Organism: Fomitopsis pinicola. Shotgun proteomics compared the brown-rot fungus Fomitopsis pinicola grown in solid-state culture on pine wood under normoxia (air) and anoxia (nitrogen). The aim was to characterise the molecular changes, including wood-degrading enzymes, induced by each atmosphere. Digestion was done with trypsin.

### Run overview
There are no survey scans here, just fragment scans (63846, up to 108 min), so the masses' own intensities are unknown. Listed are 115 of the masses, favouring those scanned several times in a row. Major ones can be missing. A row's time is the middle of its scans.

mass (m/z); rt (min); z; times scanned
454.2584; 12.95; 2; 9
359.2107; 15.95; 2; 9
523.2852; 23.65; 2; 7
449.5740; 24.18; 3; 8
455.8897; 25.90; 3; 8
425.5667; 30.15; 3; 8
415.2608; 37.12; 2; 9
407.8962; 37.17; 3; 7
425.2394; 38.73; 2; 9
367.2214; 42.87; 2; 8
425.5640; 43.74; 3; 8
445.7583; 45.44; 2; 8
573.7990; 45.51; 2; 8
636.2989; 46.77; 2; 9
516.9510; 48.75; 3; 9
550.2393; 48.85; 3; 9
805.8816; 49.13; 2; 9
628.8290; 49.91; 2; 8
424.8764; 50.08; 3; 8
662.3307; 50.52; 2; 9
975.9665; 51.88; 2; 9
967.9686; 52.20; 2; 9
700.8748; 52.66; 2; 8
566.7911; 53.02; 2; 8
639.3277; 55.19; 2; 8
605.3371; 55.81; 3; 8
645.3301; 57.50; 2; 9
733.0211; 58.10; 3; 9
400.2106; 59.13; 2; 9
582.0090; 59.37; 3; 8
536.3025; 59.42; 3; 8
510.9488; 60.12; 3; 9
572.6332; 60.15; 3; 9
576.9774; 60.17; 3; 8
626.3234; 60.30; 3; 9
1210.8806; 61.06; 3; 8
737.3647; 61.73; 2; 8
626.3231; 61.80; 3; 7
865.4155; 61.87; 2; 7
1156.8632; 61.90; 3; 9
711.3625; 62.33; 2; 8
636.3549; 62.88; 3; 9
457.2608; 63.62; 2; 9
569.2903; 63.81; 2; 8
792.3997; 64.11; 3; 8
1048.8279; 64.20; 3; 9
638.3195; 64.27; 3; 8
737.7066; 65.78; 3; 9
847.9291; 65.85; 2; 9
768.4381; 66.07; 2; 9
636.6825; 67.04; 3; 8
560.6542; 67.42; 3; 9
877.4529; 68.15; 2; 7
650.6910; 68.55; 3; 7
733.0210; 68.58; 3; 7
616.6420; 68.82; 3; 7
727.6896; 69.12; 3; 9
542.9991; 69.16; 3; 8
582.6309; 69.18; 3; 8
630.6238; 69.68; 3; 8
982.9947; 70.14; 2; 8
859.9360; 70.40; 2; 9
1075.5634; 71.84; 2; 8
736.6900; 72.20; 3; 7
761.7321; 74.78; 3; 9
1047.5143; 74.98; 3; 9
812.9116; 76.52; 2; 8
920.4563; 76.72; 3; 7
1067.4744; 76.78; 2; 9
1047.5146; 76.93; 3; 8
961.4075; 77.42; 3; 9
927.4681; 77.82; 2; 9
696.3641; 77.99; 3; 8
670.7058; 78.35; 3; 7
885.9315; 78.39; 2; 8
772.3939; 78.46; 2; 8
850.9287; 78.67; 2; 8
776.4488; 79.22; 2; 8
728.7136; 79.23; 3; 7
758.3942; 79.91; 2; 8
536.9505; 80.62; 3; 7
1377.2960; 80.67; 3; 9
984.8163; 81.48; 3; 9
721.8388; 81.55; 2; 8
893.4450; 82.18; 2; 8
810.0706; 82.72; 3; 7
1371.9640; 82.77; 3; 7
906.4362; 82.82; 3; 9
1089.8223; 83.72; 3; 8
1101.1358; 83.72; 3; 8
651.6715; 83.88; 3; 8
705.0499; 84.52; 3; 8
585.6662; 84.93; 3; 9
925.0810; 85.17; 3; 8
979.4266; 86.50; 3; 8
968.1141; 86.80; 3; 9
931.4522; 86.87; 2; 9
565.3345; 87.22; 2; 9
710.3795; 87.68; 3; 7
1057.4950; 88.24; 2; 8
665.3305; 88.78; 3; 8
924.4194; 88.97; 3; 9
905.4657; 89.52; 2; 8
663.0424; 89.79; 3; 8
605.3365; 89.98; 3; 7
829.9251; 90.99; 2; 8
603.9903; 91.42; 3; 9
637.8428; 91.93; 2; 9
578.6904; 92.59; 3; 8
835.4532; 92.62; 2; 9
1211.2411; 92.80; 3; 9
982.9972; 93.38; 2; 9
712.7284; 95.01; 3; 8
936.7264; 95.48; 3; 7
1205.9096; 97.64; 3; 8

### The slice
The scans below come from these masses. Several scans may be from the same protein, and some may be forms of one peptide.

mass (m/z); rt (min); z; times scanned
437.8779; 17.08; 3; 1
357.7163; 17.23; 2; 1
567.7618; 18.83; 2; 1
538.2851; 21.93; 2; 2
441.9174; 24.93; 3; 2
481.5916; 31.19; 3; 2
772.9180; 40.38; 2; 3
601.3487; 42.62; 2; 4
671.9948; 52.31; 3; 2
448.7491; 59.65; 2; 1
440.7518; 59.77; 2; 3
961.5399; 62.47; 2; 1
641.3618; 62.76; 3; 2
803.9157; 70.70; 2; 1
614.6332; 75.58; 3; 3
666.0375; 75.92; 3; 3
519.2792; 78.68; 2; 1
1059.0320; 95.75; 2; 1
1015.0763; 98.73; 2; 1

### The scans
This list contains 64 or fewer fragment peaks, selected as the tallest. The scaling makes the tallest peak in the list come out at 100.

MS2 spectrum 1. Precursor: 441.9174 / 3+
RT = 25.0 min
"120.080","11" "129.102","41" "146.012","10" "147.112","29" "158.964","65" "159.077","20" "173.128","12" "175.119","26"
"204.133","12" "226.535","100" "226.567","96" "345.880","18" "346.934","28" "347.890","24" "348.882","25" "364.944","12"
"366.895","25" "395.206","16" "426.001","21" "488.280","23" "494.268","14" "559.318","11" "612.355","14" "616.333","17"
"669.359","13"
Matched peaks: y1-H2O at 129.102; y1 at 147.112; y6 at 488.280; y8 at 616.333; b4 at 395.206; b5 at 494.268; y2 at 204.133; y7 at 559.318
Sequence: GHTVVITGAGGGLGK
Probability: 0.99

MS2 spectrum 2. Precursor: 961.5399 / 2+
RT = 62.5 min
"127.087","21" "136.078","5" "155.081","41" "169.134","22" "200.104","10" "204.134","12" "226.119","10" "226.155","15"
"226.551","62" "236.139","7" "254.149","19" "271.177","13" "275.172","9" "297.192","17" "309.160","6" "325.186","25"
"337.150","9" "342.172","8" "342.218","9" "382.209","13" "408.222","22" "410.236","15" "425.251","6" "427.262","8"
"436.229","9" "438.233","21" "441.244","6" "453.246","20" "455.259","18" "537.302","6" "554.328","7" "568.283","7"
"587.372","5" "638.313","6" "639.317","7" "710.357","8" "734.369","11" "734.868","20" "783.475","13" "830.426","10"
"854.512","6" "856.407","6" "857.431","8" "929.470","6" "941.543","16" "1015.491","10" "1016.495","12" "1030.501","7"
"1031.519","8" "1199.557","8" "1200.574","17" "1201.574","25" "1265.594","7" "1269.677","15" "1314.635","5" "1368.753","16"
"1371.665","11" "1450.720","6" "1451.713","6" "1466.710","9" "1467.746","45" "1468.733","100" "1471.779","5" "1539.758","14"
Matched peaks: b5-NH3 at 438.233; b5 at 455.259; y14 at 1368.753; y10 at 941.543; y13 at 1269.677; y8 at 783.475; b6 at 554.328; b6-NH3 at 537.302; y9 at 854.512
Sequence: LGANVVVNDVSAPAAQAVVK
Probability: 0.90

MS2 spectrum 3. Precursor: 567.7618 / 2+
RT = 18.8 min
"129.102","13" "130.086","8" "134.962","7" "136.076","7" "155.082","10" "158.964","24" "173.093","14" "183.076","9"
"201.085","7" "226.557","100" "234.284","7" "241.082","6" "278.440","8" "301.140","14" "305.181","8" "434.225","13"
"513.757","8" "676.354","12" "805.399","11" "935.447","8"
Matched peaks: a2 at 173.093; y1-H2O at 129.102; y4 at 434.225; y6 at 676.354; y7 at 805.399; b2-H2O at 183.076; y3 at 305.181; y1-NH3 at 130.086; b2 at 201.085
Sequence: EAEEELESAK
Probability: 0.99

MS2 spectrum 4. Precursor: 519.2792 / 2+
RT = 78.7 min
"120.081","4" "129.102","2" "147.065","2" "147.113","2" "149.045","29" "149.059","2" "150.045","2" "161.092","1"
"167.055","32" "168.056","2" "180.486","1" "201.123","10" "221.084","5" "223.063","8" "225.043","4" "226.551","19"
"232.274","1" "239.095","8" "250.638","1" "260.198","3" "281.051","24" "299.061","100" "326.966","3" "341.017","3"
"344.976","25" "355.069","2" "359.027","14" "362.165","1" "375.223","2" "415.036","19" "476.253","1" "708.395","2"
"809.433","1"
Matched peaks: a2 at 201.123; Imm-F at 120.081; y2 at 260.198; y1-H2O at 129.102; y6 at 708.395; y3 at 375.223; y1 at 147.113; y7 at 809.433
Sequence: DLTSFVDLK
Probability: 0.90

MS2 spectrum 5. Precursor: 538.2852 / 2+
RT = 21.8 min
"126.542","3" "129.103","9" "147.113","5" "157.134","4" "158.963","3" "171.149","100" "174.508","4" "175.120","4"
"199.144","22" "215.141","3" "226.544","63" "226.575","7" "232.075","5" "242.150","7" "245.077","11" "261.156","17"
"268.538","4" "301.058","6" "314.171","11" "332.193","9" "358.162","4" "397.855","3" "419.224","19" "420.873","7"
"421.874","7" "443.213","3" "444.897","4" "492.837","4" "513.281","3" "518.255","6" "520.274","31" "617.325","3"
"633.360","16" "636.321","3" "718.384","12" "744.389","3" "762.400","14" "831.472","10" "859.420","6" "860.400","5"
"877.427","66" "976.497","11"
Matched peaks: a2 at 171.149; y9 at 877.427; y6 at 520.274; b2 at 199.144; y5 at 419.224; y3 at 261.156; y7 at 633.360; y8 at 762.400; y10 at 976.497; b3 at 314.171; int(DE) at 245.077; y4 at 332.193; y1-H2O at 129.103; y9-H2O at 859.420; y1 at 147.113; y9-NH3 at 860.400; int(DEI) at 358.162; int(IT) at 215.141; b4 at 443.213
Sequence: VVDEITSAGGK
Probability: 0.99

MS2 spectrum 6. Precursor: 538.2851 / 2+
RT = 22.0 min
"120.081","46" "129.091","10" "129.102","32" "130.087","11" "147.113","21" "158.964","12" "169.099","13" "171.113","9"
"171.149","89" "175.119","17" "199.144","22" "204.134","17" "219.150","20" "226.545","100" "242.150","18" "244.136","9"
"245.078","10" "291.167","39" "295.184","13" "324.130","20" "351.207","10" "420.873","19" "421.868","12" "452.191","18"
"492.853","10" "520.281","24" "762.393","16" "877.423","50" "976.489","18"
The same precursor as scan 5 and at about the same time. Recurring here: scan 5's b2, y1, y8, y9 and y10.
Matched peaks: a2 at 171.149; y9 at 877.423; y1-H2O at 129.102; b2 at 199.144; y1 at 147.113; y10 at 976.489; y2 at 204.134; y8 at 762.393; y1-NH3 at 130.087
Sequence: VVDEITSAGGK
Probability: 0.99

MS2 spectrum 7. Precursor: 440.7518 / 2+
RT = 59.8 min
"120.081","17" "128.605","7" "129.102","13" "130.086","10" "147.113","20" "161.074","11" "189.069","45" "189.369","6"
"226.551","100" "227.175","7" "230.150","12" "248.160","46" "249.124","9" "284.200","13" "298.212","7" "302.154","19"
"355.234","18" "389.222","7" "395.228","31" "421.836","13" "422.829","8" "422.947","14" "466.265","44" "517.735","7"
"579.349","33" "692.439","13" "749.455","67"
Matched peaks: y7 at 749.455; y2 at 248.160; b2 at 189.069; y4 at 466.265; y5 at 579.349; y3 at 395.228; y1 at 147.113; b3 at 302.154; int(GLIA) at 355.234; Imm-F at 120.081; y6 at 692.439; y1-H2O at 129.102; y2-H2O at 230.150; a2 at 161.074; y1-NH3 at 130.086; int(FT) at 249.124; int(LI) at 227.175; int(LIA) at 298.212
Sequence: MGLIAFTK
Probability: 0.99

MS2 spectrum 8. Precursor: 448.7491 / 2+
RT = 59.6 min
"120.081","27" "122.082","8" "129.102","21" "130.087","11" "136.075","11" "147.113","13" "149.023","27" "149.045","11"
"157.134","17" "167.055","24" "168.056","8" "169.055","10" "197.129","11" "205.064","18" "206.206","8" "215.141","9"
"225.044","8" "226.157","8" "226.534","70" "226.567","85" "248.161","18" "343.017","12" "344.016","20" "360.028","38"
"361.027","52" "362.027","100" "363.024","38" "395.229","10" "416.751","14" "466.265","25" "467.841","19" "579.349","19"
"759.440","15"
Compared with scan 7, the neutral mass is about 15.99 Da heavier. Recurring here: scan 7's y1, y2, y3, y4 and y5. Moved by the same mass: that scan's b2 to 205.064.
Matched peaks: Imm-F at 120.081; y4 at 466.265; y1-H2O at 129.102; y5 at 579.349; y2 at 248.161; b2 at 205.064; parent-CH4SO^2 at 416.751; y1 at 147.113; y1-NH3 at 130.087; y3 at 395.229
Sequence: M[Oxidation]GLIAFTK
Probability: 0.99

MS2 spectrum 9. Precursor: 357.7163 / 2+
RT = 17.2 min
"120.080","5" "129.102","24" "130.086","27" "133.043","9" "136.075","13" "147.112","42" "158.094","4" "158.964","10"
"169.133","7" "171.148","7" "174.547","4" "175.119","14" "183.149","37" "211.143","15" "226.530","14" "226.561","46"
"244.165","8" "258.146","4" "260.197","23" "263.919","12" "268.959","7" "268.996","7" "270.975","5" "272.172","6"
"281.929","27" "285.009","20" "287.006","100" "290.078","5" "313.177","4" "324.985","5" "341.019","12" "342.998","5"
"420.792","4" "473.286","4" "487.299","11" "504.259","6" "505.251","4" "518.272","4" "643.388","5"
Matched peaks: nothing assigned
Sequence: no reliable match

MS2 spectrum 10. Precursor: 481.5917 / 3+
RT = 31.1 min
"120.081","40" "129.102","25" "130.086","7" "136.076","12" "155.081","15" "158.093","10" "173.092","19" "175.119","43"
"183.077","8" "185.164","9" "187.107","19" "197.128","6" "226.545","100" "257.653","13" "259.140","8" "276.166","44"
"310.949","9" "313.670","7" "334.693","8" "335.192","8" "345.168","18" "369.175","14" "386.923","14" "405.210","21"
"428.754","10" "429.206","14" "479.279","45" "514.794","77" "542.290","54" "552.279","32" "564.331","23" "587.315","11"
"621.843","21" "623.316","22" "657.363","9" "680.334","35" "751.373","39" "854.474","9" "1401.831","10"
Matched peaks: y9^2 at 514.794; y8^2 at 479.279; y1 at 175.119; y10^2 at 564.331; y11^2 at 621.843; a2 at 173.092; y5 at 587.315; y7^2 at 428.754; y1-NH3 at 158.093; y12^2 at 657.363; b2-H2O at 183.077
Sequence: EADVATLRPEVSR
Probability: 0.99
Further peaks fit a co-eluting peptide: DGKGALM[Oxidation]AGAFETR (3+, m/z 480.57): y2 at 276.166; y3 at 405.210; b5 at 429.206; b6 at 542.290; y4 at 552.279; y5 at 623.316; y6 at 680.334; y7 at 751.373

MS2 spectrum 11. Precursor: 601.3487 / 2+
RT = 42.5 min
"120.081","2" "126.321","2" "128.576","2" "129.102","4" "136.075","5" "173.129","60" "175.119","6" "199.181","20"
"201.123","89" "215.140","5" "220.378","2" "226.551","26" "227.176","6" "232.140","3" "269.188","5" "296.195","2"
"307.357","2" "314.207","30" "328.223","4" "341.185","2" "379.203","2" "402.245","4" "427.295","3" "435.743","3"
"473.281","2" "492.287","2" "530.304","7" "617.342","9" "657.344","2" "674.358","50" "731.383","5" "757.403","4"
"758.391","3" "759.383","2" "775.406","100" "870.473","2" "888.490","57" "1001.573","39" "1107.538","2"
Matched peaks: y9 at 775.406; b2 at 201.123; a2 at 173.129; y10 at 888.490; y8 at 674.358; y11 at 1001.573; b3 at 314.207; int(II-CO) at 199.181; y7 at 617.342; y6 at 530.304; int(II) at 227.176; y1 at 175.119; int(IT) at 215.140; y4 at 402.245; int(IIT) at 328.223; y2 at 232.140; y10-H2O^2 at 435.743; b4 at 427.295; y11-H2O^2 at 492.287; y10-H2O at 870.473; y5 at 473.281; y9-H2O^2 at 379.203; b3-H2O at 296.195
Sequence: TVIITGSGAGLGR
Probability: 0.99

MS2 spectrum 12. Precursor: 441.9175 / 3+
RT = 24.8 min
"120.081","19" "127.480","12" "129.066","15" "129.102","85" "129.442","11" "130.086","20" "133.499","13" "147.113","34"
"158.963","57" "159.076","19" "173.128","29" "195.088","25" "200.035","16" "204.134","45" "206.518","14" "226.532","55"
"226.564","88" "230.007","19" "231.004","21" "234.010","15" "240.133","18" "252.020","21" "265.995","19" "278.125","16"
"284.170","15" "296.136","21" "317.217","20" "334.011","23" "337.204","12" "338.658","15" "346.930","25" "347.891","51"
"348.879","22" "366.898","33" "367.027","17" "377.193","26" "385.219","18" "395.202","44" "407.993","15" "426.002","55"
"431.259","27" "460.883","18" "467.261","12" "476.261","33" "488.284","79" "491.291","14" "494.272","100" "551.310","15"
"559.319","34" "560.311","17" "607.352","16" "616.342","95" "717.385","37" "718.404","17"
The same precursor as scan 1 and at about the same time. The peaks in common include that scan's b4, b5, y1, y2, y6, y7 and y8.
Matched peaks: b5 at 494.272; y8 at 616.342; y1-H2O at 129.102; y6 at 488.284; y2 at 204.134; b4 at 395.202; y9 at 717.385; y1 at 147.113; y7 at 559.319; b5-H2O at 476.261; y5 at 431.259; b4-H2O at 377.193; b2 at 195.088; b3 at 296.136; y1-NH3 at 130.086; y3 at 317.217; int(TG) at 159.076; b3-H2O at 278.125; b6 at 607.352; int(GA) at 129.066
Sequence: GHTVVITGAGGGLGK
Probability: 0.99

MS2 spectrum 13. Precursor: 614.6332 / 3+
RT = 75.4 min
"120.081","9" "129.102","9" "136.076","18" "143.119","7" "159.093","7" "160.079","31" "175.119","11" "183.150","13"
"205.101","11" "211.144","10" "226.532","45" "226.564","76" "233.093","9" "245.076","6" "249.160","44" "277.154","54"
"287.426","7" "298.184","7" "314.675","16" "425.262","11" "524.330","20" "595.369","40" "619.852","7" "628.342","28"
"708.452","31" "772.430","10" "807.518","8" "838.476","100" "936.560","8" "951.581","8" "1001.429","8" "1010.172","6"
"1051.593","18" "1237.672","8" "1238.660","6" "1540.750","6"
Matched peaks: y5 at 595.369; y6 at 708.452; y4 at 524.330; y9 at 1051.593; y1 at 175.119; a2 at 205.101; y3 at 425.262; b2 at 233.093; y7 at 807.518; y8 at 936.560; y10 at 1237.672; y5^2 at 298.184; Imm-W at 159.093
Sequence: MTDQEWDEVIAVHLR
Probability: 0.99

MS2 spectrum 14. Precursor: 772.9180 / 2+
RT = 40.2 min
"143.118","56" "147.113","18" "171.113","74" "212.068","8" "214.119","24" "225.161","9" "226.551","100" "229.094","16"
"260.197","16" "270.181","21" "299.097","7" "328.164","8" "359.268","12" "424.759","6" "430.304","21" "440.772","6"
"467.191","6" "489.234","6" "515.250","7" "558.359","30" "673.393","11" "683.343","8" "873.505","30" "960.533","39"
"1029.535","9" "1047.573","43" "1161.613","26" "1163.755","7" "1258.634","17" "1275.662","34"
Matched peaks: b2 at 171.113; a2 at 143.118; y11 at 1047.573; y10 at 960.533; y13 at 1275.662; y6 at 558.359; y9 at 873.505; y12 at 1161.613; int(VN) at 214.119; b3 at 270.181; y4 at 430.304; y1 at 147.113; y13-NH3 at 1258.634; int(NN) at 229.094; y2 at 260.197; y3 at 359.268; y7 at 673.393; int(VNN) at 328.164
Sequence: AVVNNSSVTDGAAVIK
Probability: 0.99

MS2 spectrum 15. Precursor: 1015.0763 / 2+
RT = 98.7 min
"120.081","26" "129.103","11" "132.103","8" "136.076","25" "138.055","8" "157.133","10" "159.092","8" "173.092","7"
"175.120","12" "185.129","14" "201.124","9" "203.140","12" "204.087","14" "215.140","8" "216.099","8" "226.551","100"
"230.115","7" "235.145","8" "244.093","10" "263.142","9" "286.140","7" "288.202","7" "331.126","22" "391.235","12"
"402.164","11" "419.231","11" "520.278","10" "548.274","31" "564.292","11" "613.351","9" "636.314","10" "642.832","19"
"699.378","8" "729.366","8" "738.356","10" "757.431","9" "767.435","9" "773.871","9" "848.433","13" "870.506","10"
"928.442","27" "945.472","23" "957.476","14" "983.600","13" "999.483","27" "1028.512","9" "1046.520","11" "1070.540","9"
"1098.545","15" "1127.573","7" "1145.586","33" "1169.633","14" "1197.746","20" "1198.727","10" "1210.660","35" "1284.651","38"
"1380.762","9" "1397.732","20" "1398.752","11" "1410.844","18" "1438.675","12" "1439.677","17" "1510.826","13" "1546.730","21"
Matched peaks: Imm-F at 120.081; y11 at 1197.746; y14 at 1410.844; y9 at 983.600; y1 at 175.120; y8 at 870.506; y7 at 757.431; b2 at 173.092; y2 at 288.202
Sequence: TALDAFGGVTILINNAGILR
Probability: 0.90

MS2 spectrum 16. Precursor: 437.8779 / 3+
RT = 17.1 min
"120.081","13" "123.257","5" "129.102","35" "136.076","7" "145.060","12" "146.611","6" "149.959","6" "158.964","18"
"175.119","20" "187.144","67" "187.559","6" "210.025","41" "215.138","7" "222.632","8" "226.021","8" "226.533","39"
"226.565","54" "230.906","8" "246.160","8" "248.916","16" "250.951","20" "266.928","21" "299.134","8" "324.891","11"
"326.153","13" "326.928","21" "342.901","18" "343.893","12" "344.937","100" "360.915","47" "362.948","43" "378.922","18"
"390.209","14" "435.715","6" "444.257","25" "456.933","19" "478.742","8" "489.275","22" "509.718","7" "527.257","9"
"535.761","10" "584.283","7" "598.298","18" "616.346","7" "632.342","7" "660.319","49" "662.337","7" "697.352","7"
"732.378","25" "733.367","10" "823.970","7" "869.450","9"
Matched peaks: y6 at 732.378; y4 at 489.275; y1 at 175.119; y3 at 390.209; b2 at 145.060; y9^2 at 535.761; y7 at 869.450; y8^2 at 478.742; y10^2 at 584.283; b10-H2O^2 at 509.718
Sequence: GSPNSHGWVNTR
Probability: 0.90

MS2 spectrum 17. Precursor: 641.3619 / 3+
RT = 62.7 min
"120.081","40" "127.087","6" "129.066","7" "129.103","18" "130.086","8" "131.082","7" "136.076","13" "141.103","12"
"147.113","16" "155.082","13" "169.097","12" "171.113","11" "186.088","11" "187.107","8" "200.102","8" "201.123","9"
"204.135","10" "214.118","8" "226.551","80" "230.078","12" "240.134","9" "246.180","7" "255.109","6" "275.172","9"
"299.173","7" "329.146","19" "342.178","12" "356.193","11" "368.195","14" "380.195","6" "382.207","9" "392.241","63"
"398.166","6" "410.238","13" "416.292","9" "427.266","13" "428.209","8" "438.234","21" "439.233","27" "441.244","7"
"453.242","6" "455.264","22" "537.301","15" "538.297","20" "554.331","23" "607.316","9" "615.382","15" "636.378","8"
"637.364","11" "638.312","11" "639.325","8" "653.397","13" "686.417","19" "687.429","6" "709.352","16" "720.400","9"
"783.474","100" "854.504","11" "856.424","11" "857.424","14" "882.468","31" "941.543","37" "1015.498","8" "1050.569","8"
The same neutral mass as scan 2, at another charge and at about the same time. Shared peaks include scan 2's b5, b6, y8, y9 and y10.
Matched peaks: y8 at 783.474; y8^2 at 392.241; y10 at 941.543; b9 at 882.468; int(PAAQA) at 439.233; b6 at 554.331; b5 at 455.264; b5-NH3 at 438.234; int(PAAQAV) at 538.297; y7 at 686.417; int(VND) at 329.146; y1-H2O at 129.103; y1 at 147.113; y6 at 615.382; b6-NH3 at 537.301; int(PAAQ) at 368.195; b7 at 653.397; a5 at 427.266; int(ND) at 230.078; int(GANV) at 342.178; int(AP-CO) at 141.103; int(AP) at 169.097; int(AN) at 186.088; b2 at 171.113; y9 at 854.504; b4 at 356.193; int(APA) at 240.134; y4 at 416.292; int(AQ) at 200.102; b7-NH3 at 636.378; int(NV) at 214.118; y1-NH3 at 130.086; b11-H2O at 1050.569; int(VS) at 187.107; int(QAV) at 299.173; int(GA) at 129.066; y2 at 246.180
Sequence: LGANVVVNDVSAPAAQAVVK
Probability: 0.99

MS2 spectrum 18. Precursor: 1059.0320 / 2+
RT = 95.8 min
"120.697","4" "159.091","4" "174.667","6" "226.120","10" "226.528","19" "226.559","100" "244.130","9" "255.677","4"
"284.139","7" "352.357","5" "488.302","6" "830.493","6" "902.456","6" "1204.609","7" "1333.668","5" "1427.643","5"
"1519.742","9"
Matched peaks: b3-H2O at 226.120; y14 at 1519.742; b3 at 244.130; y12 at 1204.609; y4 at 488.302; y8 at 830.493; y13 at 1333.668; Imm-W at 159.091
Sequence: GSVAPWWETSADGTALLLDK
Probability: 0.90

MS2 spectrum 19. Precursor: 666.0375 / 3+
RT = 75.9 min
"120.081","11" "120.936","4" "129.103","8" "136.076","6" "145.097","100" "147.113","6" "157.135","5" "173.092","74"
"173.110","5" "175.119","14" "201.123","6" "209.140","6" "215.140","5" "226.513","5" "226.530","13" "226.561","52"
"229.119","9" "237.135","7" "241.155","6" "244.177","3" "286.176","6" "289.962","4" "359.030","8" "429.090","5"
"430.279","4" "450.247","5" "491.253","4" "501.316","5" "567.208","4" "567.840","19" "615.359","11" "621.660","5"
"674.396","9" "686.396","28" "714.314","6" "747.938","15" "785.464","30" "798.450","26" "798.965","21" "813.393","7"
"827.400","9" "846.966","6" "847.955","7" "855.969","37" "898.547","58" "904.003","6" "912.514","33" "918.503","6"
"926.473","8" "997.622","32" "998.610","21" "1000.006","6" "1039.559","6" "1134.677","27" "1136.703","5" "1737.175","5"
Matched peaks: a2 at 145.097; b2 at 173.092; y9 at 898.547; y17^2 at 855.969; y18^2 at 912.514; y10 at 997.622; y8 at 785.464; y7 at 686.396; y11 at 1134.677; y16^2 at 798.450; y11^2 at 567.840; y15^2 at 747.938; y1 at 175.119; y6 at 615.359; Imm-F at 120.081; y14^2 at 674.396; int(LD) at 229.119; int(VH) at 237.135; y18-NH3^2 at 904.003; int(LD-CO) at 201.123; b3 at 286.176; y17-H2O^2 at 846.966; int(VH-CO) at 209.140; y5 at 501.316; y4 at 430.279
Sequence: TALDTFGGVHVLVANAGVVR
Probability: 0.99

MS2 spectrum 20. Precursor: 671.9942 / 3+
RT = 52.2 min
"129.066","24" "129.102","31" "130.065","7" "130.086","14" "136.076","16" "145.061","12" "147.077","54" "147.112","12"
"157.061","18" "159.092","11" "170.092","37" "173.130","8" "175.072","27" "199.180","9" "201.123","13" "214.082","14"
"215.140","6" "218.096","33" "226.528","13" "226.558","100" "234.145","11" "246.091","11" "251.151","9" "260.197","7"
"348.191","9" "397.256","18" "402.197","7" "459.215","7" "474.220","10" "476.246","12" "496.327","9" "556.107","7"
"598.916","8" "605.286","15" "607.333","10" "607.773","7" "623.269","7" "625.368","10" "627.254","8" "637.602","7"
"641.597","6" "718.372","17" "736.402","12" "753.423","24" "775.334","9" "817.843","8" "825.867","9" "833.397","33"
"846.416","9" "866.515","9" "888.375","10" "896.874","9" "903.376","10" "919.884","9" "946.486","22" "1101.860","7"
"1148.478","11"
Matched peaks: a2 at 218.096; y1-H2O at 129.102; y6 at 753.423; y3 at 397.256; y1-NH3 at 130.086; y6-NH3 at 736.402; y1 at 147.112; Imm-W at 159.092; b2 at 246.091; b9 at 1148.478; y5 at 625.368; int(TDKE) at 474.220; y7 at 866.515; y4 at 496.327; y2 at 260.197
Sequence: NMTDKEWDQIQEVHLK
Probability: 0.99

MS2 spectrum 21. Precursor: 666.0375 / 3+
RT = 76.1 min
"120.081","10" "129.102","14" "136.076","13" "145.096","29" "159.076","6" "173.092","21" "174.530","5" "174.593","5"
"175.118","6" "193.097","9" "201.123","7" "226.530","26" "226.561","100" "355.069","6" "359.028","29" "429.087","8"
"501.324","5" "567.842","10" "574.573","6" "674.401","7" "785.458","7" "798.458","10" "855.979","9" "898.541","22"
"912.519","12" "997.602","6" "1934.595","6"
Same precursor as scan 19 and at about the same time. Shared peaks include scan 19's y8, y9, y10, y11^2, y14^2, y16^2, y17^2 and y18^2.
Matched peaks: a2 at 145.096; y9 at 898.541; b2 at 173.092; y18^2 at 912.519; Imm-F at 120.081; y11^2 at 567.842; y16^2 at 798.458; y17^2 at 855.979; y14^2 at 674.401; y8 at 785.458; y10 at 997.602; y1 at 175.118; y5 at 501.324
Sequence: TALDTFGGVHVLVANAGVVR
Probability: 0.99

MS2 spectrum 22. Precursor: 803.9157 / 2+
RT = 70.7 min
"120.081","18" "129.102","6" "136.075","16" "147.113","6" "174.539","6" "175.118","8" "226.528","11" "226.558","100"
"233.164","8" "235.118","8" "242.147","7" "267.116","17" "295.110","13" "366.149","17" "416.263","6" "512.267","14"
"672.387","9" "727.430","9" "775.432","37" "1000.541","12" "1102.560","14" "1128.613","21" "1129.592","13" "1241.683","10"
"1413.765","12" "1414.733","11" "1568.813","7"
Matched peaks: y9 at 1128.613; b3 at 366.149; a2 at 267.116; Imm-Y at 136.075; b2 at 295.110; y8 at 1000.541; y10 at 1241.683; y1 at 175.118; y3 at 416.263
Sequence: MYAIQENEVLQLR
Probability: 0.99

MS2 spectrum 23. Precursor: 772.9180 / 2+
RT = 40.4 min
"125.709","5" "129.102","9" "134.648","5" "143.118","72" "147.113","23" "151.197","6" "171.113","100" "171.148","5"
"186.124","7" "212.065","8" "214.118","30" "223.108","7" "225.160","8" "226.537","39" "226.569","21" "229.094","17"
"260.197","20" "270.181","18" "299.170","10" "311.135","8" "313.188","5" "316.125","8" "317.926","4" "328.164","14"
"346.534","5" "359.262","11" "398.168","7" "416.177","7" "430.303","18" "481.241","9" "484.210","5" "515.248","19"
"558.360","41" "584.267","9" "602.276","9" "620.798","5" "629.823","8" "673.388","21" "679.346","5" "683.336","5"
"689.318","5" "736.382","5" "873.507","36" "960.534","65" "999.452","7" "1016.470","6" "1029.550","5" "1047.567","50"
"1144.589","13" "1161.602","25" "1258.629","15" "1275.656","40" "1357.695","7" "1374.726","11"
Same precursor as scan 14 and at about the same time. Shared peaks include that scan's y4, y6, y7, y9, y10, y11, y12 and y13.
Matched peaks: b2 at 171.113; a2 at 143.118; y10 at 960.534; y11 at 1047.567; y6 at 558.360; y13 at 1275.656; y9 at 873.507; int(VN) at 214.118; y12 at 1161.602; y1 at 147.113; y7 at 673.388; y2 at 260.197; y4 at 430.303; b3 at 270.181; int(NN) at 229.094; y13-NH3 at 1258.629; int(VNN) at 328.164; y12-NH3 at 1144.589; y3 at 359.262; y14 at 1374.726; int(GAAV) at 299.170; y1-H2O at 129.102; b5-NH3 at 481.241; int(NNS) at 316.125; y13-NH3^2 at 629.823; y14-NH3 at 1357.695; int(VN-CO) at 186.124; int(VVN) at 313.188; y11-H2O at 1029.550; y14-NH3^2 at 679.346
Sequence: AVVNNSSVTDGAAVIK
Probability: 0.99

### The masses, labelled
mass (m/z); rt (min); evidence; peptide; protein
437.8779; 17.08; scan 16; GSPNSHGWVNTR; NodB homology domain-containing protein (S8E794)
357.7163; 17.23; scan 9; unlabelled; -
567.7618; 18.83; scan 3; EAEEELESAK; BAR-domain-containing protein (S8FBZ1)
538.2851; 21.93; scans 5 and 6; VVDEITSAGGK; Ketoreductase domain-containing protein (S8G615)
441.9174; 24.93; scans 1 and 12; GHTVVITGAGGGLGK; Ketoreductase domain-containing protein (S8G615)
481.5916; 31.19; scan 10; EADVATLRPEVSR; BAR-domain-containing protein (S8FBZ1)
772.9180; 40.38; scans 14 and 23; AVVNNSSVTDGAAVIK; Ketoreductase domain-containing protein (S8G615)
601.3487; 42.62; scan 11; TVIITGSGAGLGR; Ketoreductase domain-containing protein (S8G615)
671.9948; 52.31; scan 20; NMTDKEWDQIQEVHLK; Ketoreductase domain-containing protein (S8G615)
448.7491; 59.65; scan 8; M[Oxidation]GLIAFTK; Ketoreductase domain-containing protein (S8G615)
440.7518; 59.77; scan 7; MGLIAFTK; Ketoreductase domain-containing protein (S8G615)
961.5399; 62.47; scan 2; LGANVVVNDVSAPAAQAVVK; Ketoreductase domain-containing protein (S8G615)
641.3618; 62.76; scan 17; LGANVVVNDVSAPAAQAVVK; Ketoreductase domain-containing protein (S8G615)
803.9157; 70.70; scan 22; MYAIQENEVLQLR; BAR-domain-containing protein (S8FBZ1)
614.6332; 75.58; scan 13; MTDQEWDEVIAVHLR; Ketoreductase domain-containing protein (S8G615)
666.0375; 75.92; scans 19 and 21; TALDTFGGVHVLVANAGVVR; Ketoreductase domain-containing protein (S8G615)
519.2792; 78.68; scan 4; DLTSFVDLK; BAR-domain-containing protein (S8FBZ1)
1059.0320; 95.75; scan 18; GSVAPWWETSADGTALLLDK; NodB homology domain-containing protein (S8E794)
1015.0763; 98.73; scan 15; TALDAFGGVTILINNAGILR; Ketoreductase domain-containing protein (S8G615)

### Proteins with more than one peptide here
- Scans 1, 2, 5, 6, 7, 8, 11, 12, 13, 14, 15, 17, 19, 20, 21 and 23: 10 peptides of Ketoreductase domain-containing protein (FOMPIDRAFT_67625, S8G615, Fomitopsis schrenkii). These scans cover residues 8-22, 48-94, 100-115, 159-166, 278-290, 299-318, 343-362 and 369-383 of its 870 residues.
- Scans 3, 4, 10 and 22: 4 peptides of BAR-domain-containing protein (FOMPIDRAFT_101569, S8FBZ1, Fomitopsis schrenkii). These scans cover residues 175-184, 198-219 and 261-273 of its 717 residues.
- Scans 16 and 18: 2 peptides of NodB homology domain-containing protein (FOMPIDRAFT_137494, S8E794, Fomitopsis schrenkii). These scans cover residues 123-142 and 210-221 of its 304 residues.